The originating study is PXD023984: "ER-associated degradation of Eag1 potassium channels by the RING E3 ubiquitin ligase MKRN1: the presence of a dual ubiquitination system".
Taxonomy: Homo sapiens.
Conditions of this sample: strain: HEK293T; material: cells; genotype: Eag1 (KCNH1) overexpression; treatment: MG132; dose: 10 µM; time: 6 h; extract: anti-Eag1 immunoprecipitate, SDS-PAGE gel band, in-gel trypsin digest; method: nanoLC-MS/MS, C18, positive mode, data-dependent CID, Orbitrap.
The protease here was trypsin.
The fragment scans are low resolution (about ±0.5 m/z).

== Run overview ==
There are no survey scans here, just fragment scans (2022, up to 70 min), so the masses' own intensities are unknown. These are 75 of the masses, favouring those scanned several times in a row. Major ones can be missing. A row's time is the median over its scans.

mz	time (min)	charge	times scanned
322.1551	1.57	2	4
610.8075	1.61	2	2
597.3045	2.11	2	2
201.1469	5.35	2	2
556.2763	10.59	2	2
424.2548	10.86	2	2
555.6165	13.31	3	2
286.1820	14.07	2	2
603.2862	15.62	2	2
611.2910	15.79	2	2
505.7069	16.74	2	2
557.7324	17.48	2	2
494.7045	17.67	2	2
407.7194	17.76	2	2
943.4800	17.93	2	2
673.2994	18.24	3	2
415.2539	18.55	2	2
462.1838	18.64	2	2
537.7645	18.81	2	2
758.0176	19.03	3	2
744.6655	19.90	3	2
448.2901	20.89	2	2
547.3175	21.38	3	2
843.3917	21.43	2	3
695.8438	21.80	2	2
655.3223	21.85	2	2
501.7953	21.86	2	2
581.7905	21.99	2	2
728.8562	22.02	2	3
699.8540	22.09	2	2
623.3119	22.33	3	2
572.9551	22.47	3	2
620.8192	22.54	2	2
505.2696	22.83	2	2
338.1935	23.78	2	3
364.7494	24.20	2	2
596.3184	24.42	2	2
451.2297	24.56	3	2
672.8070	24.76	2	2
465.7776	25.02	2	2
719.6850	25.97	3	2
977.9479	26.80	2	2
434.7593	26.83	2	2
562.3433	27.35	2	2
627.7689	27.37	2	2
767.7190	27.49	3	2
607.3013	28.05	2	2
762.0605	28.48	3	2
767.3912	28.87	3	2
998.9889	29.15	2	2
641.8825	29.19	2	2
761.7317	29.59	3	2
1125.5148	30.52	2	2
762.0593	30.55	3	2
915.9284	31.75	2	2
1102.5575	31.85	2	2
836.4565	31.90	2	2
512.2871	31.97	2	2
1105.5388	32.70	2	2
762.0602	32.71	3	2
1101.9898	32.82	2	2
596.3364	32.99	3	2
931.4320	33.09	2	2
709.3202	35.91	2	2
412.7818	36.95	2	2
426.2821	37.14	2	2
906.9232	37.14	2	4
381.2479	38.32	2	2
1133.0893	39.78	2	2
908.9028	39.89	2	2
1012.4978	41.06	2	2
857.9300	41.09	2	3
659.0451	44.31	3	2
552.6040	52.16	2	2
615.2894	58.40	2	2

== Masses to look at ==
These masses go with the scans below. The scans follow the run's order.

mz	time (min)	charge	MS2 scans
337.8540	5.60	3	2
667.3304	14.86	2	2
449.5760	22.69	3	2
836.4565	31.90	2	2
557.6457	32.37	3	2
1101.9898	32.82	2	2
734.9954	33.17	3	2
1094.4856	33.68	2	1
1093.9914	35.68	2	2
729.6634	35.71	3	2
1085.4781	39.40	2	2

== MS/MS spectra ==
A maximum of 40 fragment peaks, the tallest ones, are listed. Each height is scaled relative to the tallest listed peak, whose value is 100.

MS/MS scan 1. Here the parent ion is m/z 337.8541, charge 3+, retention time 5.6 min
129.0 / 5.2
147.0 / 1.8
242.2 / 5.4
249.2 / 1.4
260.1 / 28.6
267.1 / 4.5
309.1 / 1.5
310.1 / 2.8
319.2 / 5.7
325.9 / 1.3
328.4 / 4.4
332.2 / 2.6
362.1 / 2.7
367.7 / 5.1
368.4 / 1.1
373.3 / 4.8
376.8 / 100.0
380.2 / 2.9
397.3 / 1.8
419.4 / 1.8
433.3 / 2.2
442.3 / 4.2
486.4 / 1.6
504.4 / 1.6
Proposed peptide: HELKEDIK (99%)
Fragment ions:
- 129.0: y1-H2O
- 242.2: y2-H2O
- 260.1: y2
- 267.1: b2
- 310.1: b5-H2O++
- 319.2: b5++
- 362.1: b3-H2O
- 367.7: b6-H2O++
- 373.3: y6++
- 376.8: b6++
- 380.2: b3
- 433.3: b7++

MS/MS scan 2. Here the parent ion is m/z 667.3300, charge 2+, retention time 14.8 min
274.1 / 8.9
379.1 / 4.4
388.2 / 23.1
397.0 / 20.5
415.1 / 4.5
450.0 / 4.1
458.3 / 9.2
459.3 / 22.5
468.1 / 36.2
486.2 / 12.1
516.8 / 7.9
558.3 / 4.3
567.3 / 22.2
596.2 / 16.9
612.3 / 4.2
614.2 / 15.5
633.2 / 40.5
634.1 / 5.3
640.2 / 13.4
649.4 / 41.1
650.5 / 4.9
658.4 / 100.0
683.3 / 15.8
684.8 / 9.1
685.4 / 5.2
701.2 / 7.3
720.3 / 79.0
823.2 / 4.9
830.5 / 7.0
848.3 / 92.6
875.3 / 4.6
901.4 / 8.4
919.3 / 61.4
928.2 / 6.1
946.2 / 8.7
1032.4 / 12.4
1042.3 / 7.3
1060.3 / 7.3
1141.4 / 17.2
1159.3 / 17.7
Proposed peptide: EATLAQSC(pam)ANVR (99%)
Fragment ions:
- 274.1: y2
- 388.2: y3
- 397.0: b4-H2O
- 415.1: b4
- 458.3: a5
- 459.3: y4
- 468.1: b5-H2O
- 486.2: b5
- 516.8: y9++
- 558.3: y10-H2O++
- 567.3: y10++
- 596.2: b6-H2O
- 614.2: b6
- 633.2: y5
- 634.1: y5 M+1
- 658.4: prec-H2O++
- 683.3: b7-H2O
- 701.2: b7
- 720.3: y6
- 848.3: y7
- 875.3: b8
- 901.4: y8-H2O
- 919.3: y8
- 928.2: b9-H2O
- 946.2: b9
- 1032.4: y9
- 1042.3: b10-H2O
- 1060.3: b10

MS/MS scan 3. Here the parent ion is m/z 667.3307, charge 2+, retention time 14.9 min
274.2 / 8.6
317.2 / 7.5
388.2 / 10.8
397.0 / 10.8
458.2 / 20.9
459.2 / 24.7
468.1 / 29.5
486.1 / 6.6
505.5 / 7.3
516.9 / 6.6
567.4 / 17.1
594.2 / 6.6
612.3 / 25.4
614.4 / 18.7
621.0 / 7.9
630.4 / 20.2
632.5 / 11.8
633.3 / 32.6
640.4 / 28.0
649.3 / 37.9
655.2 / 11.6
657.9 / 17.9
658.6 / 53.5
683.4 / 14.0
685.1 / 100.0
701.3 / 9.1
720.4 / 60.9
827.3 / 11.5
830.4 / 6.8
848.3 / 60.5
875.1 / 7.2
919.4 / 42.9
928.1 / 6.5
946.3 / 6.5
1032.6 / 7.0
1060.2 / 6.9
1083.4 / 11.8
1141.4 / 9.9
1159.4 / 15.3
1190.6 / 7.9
The same precursor as scan 2 and at about the same time. Recurring here: that scan's y4, y5, y6, y7, y8, y9, y9++ and y10++.
Proposed peptide: EATLAQSC(pam)ANVR (99%)
Fragment ions:
- 274.2: y2
- 388.2: y3
- 397.0: b4-H2O
- 458.2: a5
- 459.2: y4
- 468.1: b5-H2O
- 486.1: b5
- 516.9: y9++
- 567.4: y10++
- 614.4: b6
- 633.3: y5
- 658.6: prec-H2O++
- 683.4: b7-H2O
- 701.3: b7
- 720.4: y6
- 830.4: y7-H2O
- 848.3: y7
- 919.4: y8
- 946.3: b9
- 1032.6: y9
- 1141.4: b11-H2O
- 1159.4: b11

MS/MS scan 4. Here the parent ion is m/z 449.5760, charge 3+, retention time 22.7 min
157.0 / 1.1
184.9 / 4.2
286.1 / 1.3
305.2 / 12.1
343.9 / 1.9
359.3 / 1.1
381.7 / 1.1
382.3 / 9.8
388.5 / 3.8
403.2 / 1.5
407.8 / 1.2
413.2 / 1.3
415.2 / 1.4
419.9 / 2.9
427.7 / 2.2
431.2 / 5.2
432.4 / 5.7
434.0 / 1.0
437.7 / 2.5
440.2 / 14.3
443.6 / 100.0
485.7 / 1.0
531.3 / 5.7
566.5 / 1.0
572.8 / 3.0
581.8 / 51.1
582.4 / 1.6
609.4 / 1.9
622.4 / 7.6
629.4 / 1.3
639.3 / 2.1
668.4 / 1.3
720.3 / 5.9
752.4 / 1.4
Proposed peptide: ALTYC(pam)DLHVIK (90%)
Fragment ions:
- 305.2: y5++
- 382.3: y9-H2O+++
- 388.5: y9+++
- 431.2: b4-H2O
- 443.6: prec-H2O+++
- 531.3: y8++
- 572.8: y9-H2O++
- 581.8: y9++
- 720.3: b6-H2O

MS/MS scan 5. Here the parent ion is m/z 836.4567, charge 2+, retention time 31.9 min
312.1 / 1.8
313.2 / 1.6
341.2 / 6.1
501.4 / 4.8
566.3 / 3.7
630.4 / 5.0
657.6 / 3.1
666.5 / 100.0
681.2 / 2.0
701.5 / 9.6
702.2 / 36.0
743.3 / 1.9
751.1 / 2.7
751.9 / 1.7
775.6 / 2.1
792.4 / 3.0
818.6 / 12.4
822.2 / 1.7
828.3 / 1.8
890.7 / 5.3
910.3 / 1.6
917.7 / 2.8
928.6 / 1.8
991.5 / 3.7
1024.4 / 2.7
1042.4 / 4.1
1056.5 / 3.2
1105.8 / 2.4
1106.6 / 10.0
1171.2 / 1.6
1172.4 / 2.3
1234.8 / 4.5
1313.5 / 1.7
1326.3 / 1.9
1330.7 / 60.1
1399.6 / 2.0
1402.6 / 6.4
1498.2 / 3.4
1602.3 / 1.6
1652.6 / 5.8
Proposed peptide: GLVAPQN(deam)TFLENIVR (99%)
Fragment ions:
- 341.2: b4
- 501.4: y4
- 566.3: b6
- 630.4: y5
- 666.5: y11++
- 702.2: y12++
- 890.7: y7
- 991.5: y8
- 1024.4: b10-H2O
- 1042.4: b10
- 1106.6: y9
- 1234.8: y10
- 1402.6: y12

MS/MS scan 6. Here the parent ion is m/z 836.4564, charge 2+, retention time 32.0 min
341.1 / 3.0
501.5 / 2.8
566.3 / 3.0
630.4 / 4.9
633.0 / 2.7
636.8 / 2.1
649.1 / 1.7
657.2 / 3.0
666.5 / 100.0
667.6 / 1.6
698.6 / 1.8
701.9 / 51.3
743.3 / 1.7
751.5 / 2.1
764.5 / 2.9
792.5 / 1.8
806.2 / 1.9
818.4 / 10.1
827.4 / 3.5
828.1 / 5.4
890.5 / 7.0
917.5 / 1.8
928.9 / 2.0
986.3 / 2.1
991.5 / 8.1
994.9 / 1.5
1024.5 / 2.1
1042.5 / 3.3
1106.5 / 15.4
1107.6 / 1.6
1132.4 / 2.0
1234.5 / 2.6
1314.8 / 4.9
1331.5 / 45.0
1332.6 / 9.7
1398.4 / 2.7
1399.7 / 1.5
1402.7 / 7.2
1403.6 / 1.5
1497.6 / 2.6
The same precursor as scan 5 and at about the same time. The peaks in common include scan 5's y5, y7, y8, y9, y10, y11++, y12 and y12++.
Proposed peptide: GLVAPQN(deam)TFLENIVR (99%)
Fragment ions:
- 341.1: b4
- 501.5: y4
- 566.3: b6
- 630.4: y5
- 666.5: y11++
- 701.9: y12++
- 743.3: y6
- 751.5: y13++
- 764.5: b8-H2O
- 827.4: prec-H2O++
- 890.5: y7
- 991.5: y8
- 1024.5: b10-H2O
- 1042.5: b10
- 1106.5: y9
- 1107.6: y9 M+1
- 1234.5: y10
- 1314.8: y11-NH3
- 1331.5: y11
- 1332.6: y11 M+1
- 1402.7: y12
- 1403.6: y12 M+1
- 1497.6: b14

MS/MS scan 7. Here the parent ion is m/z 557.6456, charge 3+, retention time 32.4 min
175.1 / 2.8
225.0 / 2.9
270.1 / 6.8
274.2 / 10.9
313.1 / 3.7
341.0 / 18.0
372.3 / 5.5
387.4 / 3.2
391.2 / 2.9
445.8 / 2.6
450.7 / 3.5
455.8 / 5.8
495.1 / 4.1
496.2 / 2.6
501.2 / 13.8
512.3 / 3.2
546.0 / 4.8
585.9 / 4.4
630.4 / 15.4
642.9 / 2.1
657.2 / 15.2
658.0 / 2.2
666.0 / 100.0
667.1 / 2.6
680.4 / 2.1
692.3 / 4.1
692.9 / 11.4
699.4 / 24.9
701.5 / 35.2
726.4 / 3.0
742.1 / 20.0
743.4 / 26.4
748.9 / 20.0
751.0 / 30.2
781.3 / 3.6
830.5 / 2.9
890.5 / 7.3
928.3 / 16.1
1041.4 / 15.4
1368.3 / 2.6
Compared with scan 6, the neutral mass is about 0.98 Da lighter. The peaks in common include that scan's b4, y4, y5, y6, y7, y11++ and y12++.
Proposed peptide: GLVAPQNTFLENIVR (99%)
Fragment ions:
- 175.1: y1
- 270.1: b3
- 274.2: y2
- 313.1: a4
- 341.0: b4
- 372.3: y6++
- 387.4: y3
- 391.2: b8++
- 445.8: y7++
- 455.8: b9-H2O++
- 501.2: y4
- 512.3: b10-H2O++
- 585.9: b11++
- 630.4: y5
- 642.9: b12++
- 657.2: y11-NH3++ or y11-H2O++
- 666.0: y11++
- 680.4: b7
- 692.3: y12-H2O++
- 699.4: b13++
- 701.5: y12++
- 726.4: y6-NH3
- 742.1: y13-H2O++
- 743.4: y6
- 748.9: b14++
- 751.0: y13++
- 781.3: b8
- 890.5: y7
- 928.3: b9
- 1041.4: b10

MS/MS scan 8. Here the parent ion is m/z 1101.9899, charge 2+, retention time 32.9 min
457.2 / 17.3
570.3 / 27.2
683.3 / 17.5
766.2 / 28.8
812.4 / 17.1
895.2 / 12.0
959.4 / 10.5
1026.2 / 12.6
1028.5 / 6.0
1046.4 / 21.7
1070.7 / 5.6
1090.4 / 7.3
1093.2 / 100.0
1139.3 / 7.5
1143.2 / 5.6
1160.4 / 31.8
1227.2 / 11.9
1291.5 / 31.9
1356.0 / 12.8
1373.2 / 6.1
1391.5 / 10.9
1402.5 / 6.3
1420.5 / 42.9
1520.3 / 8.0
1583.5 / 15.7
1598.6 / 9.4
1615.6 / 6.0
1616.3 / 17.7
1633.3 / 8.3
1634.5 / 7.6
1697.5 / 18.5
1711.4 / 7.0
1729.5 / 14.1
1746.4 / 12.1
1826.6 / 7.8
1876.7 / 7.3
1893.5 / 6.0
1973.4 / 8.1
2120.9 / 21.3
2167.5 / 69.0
Proposed peptide: QTFENYEMNSFEILM(ox)YK (99%)
Fragment ions:
- 457.2: y3
- 570.3: y4
- 683.3: y5
- 766.2: b6-NH3
- 812.4: y6
- 895.2: b7-NH3
- 959.4: y7
- 1026.2: b8-NH3
- 1028.5: y8-H2O
- 1046.4: y8
- 1093.2: prec-H2O++
- 1139.3: b9-H2O
- 1160.4: y9
- 1227.2: b10-NH3
- 1291.5: y10
- 1373.2: b11-H2O
- 1391.5: b11
- 1402.5: y11-H2O
- 1420.5: y11
- 1520.3: b12
- 1583.5: y12
- 1615.6: b13-H2O
- 1616.3: b13-NH3
- 1633.3: b13
- 1634.5: b13 M+1
- 1697.5: y13
- 1729.5: b14-NH3
- 1746.4: b14
- 1826.6: y14
- 1876.7: b15-NH3
- 1893.5: b15

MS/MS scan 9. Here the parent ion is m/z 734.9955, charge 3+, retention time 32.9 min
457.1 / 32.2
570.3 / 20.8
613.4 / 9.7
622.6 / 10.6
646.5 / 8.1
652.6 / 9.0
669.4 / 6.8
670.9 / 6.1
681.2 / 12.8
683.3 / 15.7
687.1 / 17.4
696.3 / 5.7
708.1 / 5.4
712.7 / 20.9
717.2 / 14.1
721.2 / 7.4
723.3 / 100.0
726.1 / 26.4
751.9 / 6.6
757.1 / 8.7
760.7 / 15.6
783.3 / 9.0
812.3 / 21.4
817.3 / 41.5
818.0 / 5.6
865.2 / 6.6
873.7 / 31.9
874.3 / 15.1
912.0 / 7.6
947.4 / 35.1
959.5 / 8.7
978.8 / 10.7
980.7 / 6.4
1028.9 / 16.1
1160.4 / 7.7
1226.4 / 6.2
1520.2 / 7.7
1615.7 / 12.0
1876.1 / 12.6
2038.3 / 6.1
Same neutral mass as scan 8, in a different charge state and at about the same time. The peaks in common include that scan's y3, y4, y5, y6, y7 and y9.
Proposed peptide: QTFENYEMNSFEILM(ox)YK (99%)
Fragment ions:
- 457.1: y3
- 570.3: y4
- 622.6: b10++
- 646.5: y10++
- 683.3: y5
- 696.3: b11++
- 751.9: b12-H2O++
- 760.7: b12++
- 783.3: b6
- 812.3: y6
- 817.3: b13++
- 873.7: b14++
- 947.4: b15++
- 959.5: y7
- 978.8: y15-NH3++ or y15-H2O++
- 1028.9: b16++ or y16-H2O++
- 1160.4: y9
- 1226.4: b10-H2O
- 1615.7: b13-H2O

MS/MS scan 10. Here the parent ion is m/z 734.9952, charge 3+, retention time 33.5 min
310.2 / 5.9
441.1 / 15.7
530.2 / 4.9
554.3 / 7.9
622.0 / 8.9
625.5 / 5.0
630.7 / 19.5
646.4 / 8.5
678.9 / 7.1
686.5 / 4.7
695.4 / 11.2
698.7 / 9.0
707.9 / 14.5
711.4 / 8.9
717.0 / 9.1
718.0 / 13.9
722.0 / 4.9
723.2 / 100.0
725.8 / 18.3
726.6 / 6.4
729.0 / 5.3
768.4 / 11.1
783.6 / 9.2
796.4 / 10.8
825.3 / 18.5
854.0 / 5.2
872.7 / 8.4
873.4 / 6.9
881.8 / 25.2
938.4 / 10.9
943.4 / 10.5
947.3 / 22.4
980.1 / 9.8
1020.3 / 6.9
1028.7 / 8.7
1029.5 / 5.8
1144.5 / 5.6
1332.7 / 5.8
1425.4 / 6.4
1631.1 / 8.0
Proposed peptide: QTFENYEM(ox)NSFEILMYK (90%)
Fragment ions:
- 310.2: y2
- 441.1: y3
- 530.2: b8++
- 554.3: y4
- 622.0: b10-H2O++
- 630.7: b10++
- 646.4: y10++
- 695.4: b11-H2O++
- 729.0: prec-H2O+++
- 783.6: y12-H2O++ or b6
- 796.4: y6
- 825.3: b13++
- 872.7: b14-H2O++
- 881.8: b14++
- 938.4: b15-H2O++
- 943.4: y7
- 947.3: b15++
- 1028.7: b16++ or y16-H2O++
- 1144.5: y9

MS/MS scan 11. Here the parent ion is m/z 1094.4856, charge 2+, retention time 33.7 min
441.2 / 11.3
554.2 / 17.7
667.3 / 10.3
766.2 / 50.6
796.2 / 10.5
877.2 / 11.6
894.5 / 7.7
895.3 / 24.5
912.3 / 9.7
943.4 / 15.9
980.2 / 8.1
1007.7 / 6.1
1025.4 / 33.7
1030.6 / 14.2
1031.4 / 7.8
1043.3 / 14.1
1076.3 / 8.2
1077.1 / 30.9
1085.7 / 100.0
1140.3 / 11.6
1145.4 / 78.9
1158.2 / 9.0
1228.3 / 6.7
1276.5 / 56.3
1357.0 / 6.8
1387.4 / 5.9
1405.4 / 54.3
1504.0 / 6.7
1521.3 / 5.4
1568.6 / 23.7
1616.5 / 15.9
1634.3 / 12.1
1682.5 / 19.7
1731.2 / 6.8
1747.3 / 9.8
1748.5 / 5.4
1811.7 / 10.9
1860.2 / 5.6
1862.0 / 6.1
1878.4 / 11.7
Compared with scan 10, the neutral mass is about 15.01 Da lighter. Recurring here: that scan's y3, y4, y6 and y7.
Proposed peptide: QTFENYEMN(deam)SFEILMYK (98%)
Fragment ions:
- 441.2: y3
- 554.2: y4
- 667.3: y5
- 766.2: b6-NH3
- 796.2: y6
- 894.5: b7-H2O
- 895.3: b7-NH3
- 912.3: b7
- 943.4: y7
- 980.2: y15++
- 1025.4: b8-H2O
- 1030.6: y8 or y16++
- 1043.3: b8
- 1085.7: prec-H2O++
- 1140.3: b9-H2O
- 1145.4: y9
- 1158.2: b9
- 1228.3: b10-NH3
- 1276.5: y10
- 1387.4: y11-H2O
- 1405.4: y11
- 1521.3: b12
- 1568.6: y12
- 1616.5: b13-H2O
- 1634.3: b13
- 1682.5: y13
- 1811.7: y14

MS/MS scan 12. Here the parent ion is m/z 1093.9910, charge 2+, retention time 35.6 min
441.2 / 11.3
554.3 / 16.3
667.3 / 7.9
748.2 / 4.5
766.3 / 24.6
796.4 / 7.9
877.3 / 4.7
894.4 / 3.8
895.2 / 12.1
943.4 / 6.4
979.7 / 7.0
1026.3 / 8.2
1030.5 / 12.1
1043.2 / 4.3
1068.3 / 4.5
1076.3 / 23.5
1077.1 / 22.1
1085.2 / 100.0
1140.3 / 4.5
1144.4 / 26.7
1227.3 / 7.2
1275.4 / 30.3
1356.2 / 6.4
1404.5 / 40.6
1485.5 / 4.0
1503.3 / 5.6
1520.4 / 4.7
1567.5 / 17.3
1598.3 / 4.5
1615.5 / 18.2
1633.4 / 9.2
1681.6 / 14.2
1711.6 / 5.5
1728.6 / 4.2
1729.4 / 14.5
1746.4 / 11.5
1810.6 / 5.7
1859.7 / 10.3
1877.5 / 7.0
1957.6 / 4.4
Compared with scan 11, the neutral mass is about 0.99 Da lighter. Shared peaks include that scan's b8, y3, y4, y5, y6 and y7.
Proposed peptide: QTFENYEMNSFEILMYK (99%)
Fragment ions:
- 441.2: y3
- 554.3: y4
- 667.3: y5
- 766.3: b6-NH3
- 796.4: y6
- 894.4: b7-H2O
- 895.2: b7-NH3
- 943.4: y7
- 1026.3: b8-NH3
- 1030.5: y8
- 1043.2: b8
- 1085.2: prec-H2O++
- 1140.3: b9-NH3
- 1144.4: y9
- 1227.3: b10-NH3
- 1275.4: y10
- 1404.5: y11
- 1503.3: b12-NH3
- 1520.4: b12
- 1567.5: y12
- 1615.5: b13-H2O
- 1633.4: b13
- 1681.6: y13
- 1728.6: b14-H2O
- 1729.4: b14-NH3
- 1746.4: b14
- 1810.6: y14
- 1859.7: b15-H2O
- 1877.5: b15
- 1957.6: y15

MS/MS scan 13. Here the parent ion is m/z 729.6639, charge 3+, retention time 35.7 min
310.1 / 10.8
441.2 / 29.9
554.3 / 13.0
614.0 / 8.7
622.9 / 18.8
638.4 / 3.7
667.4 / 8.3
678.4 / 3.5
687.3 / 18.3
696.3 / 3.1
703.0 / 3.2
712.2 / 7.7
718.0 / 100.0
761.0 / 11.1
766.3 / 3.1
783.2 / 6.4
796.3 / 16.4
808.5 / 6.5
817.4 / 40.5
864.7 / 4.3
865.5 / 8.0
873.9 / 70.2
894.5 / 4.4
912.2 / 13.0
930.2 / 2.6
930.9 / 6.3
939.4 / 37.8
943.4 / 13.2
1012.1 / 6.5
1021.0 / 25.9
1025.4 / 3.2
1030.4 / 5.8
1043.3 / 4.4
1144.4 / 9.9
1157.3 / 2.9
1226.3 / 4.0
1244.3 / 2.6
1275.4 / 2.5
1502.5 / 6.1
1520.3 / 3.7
The same neutral mass as scan 12, in a different charge state and at about the same time. Recurring here: scan 12's b8, y3, y4, y5, y6, y7, y8 and y9.
Proposed peptide: QTFENYEMNSFEILMYK (99%)
Fragment ions:
- 310.1: y2
- 441.2: y3
- 554.3: y4
- 614.0: b10-H2O++
- 622.9: b10++
- 638.4: y10++
- 667.4: y5
- 687.3: b11-H2O++
- 696.3: b11++
- 703.0: y11++
- 761.0: b12++
- 766.3: b6-NH3
- 783.2: b6
- 796.3: y6
- 808.5: b13-H2O++
- 817.4: b13++
- 873.9: b14++
- 912.2: b7
- 939.4: b15++
- 943.4: y7
- 1021.0: b16++ or y16-H2O++
- 1025.4: b8-H2O
- 1030.4: y8
- 1043.3: b8
- 1144.4: y9
- 1157.3: b9
- 1244.3: b10
- 1502.5: b12-H2O

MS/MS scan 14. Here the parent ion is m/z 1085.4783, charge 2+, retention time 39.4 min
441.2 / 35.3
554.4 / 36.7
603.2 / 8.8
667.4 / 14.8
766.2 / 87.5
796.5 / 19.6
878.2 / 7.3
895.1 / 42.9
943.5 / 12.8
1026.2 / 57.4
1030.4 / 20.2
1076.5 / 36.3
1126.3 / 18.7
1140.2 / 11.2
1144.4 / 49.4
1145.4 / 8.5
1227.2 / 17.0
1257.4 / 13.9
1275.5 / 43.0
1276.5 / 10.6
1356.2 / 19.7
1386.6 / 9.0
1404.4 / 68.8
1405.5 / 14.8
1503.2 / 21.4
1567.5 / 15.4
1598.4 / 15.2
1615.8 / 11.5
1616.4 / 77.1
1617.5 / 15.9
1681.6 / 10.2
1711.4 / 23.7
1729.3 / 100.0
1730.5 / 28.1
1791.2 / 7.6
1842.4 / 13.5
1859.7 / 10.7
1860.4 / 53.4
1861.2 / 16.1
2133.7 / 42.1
Against scan 12, this peptide measures about 17.03 Da lighter. Shared peaks include scan 12's y6, y7, y8, y9, y10, y11, y12 and y13. Shifted by that mass: that scan's b8 to 1026.2, b12 to 1503.2, b13 to 1616.4, b14 to 1729.3, b15 to 1860.4.
Proposed peptide: (pyro)-QTFENYEMNSFEILMYK (99%)
Fragment ions:
- 441.2: y3
- 554.4: y4
- 603.2: b5
- 667.4: y5
- 766.2: b6
- 796.5: y6
- 878.2: b7-NH3
- 895.1: b7
- 943.5: y7
- 1026.2: b8
- 1030.4: y8
- 1076.5: prec-H2O++
- 1126.3: y9-H2O
- 1140.2: b9
- 1144.4: y9
- 1145.4: y9 M+1
- 1227.2: b10
- 1257.4: y10-H2O
- 1275.5: y10
- 1276.5: y10 M+1
- 1356.2: b11-H2O
- 1386.6: y11-H2O
- 1404.4: y11
- 1405.5: y11 M+1
- 1503.2: b12
- 1567.5: y12
- 1598.4: b13-H2O
- 1616.4: b13
- 1617.5: b13 M+1
- 1681.6: y13
- 1711.4: b14-H2O
- 1729.3: b14
- 1860.4: b15
- 1861.2: b15 M+1

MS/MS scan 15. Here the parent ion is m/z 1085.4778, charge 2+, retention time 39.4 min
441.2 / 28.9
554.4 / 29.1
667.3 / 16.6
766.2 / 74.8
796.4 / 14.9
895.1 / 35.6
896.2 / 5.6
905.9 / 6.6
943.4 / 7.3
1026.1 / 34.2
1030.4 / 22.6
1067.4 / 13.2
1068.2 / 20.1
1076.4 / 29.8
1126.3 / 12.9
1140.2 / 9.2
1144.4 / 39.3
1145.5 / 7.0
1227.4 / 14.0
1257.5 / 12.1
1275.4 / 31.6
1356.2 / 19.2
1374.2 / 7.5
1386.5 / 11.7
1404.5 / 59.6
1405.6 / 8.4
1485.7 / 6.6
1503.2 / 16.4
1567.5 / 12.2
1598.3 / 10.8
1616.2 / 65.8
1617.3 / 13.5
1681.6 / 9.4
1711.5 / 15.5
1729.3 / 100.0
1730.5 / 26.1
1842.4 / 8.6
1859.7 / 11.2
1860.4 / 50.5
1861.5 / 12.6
The same precursor as scan 14 and at about the same time. The peaks in common include scan 14's y6, y7, y8, y9, y10, y11, y12 and y13.
Proposed peptide: (pyro)-QTFENYEMNSFEILMYK (99%)
Fragment ions:
- 441.2: y3
- 554.4: y4
- 667.3: y5
- 766.2: b6
- 796.4: y6
- 895.1: b7
- 896.2: b7 M+1
- 905.9: y14++
- 943.4: y7
- 1026.1: b8
- 1030.4: y8
- 1076.4: prec-H2O++
- 1126.3: y9-H2O
- 1140.2: b9
- 1144.4: y9
- 1145.5: y9 M+1
- 1227.4: b10
- 1257.5: y10-H2O
- 1275.4: y10
- 1374.2: b11
- 1386.5: y11-H2O
- 1404.5: y11
- 1405.6: y11 M+1
- 1485.7: b12-H2O
- 1503.2: b12
- 1567.5: y12
- 1681.6: y13
- 1711.5: b14-H2O
- 1860.4: b15
- 1861.5: b15 M+1

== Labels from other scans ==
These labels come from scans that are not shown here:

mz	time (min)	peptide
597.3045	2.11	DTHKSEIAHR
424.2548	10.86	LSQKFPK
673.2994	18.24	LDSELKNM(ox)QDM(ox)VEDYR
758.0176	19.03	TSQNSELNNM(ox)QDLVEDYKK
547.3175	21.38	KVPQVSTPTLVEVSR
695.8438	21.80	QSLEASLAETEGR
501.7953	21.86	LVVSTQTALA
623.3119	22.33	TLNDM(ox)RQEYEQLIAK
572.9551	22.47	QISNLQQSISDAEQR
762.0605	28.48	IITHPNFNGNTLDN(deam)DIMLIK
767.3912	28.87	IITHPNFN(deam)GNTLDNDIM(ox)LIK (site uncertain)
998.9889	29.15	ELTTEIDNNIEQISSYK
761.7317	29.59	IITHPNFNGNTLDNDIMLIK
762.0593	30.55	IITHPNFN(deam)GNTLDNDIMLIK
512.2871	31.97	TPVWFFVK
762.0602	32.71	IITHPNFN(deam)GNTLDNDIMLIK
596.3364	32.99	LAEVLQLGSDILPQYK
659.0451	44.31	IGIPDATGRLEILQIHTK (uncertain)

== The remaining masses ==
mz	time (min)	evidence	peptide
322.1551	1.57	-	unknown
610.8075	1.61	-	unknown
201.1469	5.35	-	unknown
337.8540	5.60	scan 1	HELKEDIK
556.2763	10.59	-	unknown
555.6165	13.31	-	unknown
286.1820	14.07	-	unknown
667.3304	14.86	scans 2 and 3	EATLAQSC(pam)ANVR
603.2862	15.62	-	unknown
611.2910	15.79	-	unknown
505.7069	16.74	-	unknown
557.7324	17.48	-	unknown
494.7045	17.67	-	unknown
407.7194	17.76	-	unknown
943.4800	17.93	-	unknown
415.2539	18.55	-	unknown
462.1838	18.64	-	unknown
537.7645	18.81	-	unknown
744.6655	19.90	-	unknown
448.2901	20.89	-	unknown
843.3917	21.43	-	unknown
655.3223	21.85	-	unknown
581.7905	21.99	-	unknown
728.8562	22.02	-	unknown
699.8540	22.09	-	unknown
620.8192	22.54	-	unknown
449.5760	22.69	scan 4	ALTYC(pam)DLHVIK
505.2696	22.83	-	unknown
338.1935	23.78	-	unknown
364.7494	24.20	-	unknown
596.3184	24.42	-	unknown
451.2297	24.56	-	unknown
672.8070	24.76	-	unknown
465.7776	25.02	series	probably a PEG-type polymer or detergent, one of a series with steps of C2H4O
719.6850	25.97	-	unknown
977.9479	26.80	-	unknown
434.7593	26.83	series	probably a PEG-type polymer or detergent, one of a series with steps of C2H4O
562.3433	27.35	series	probably a PEG-type polymer or detergent, one of a series with steps of C2H4O
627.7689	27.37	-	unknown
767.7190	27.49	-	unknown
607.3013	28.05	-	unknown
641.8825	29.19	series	probably a PEG-type polymer or detergent, one of a series with steps of C2H4O
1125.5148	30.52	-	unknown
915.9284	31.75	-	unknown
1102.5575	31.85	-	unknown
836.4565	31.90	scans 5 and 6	GLVAPQN(deam)TFLENIVR
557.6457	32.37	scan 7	GLVAPQNTFLENIVR
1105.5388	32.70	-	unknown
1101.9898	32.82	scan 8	QTFENYEMNSFEILM(ox)YK
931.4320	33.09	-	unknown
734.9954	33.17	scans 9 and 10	QTFENYEMNSFEILM(ox)YK
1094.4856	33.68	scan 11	QTFENYEMN(deam)SFEILMYK
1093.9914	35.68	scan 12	QTFENYEMNSFEILMYK
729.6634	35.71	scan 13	QTFENYEMNSFEILMYK
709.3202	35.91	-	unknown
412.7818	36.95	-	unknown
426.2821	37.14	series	probably a PEG-type polymer or detergent, one of a series with steps of C2H4O
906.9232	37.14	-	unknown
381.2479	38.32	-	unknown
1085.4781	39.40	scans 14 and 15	(pyro)-QTFENYEMNSFEILMYK
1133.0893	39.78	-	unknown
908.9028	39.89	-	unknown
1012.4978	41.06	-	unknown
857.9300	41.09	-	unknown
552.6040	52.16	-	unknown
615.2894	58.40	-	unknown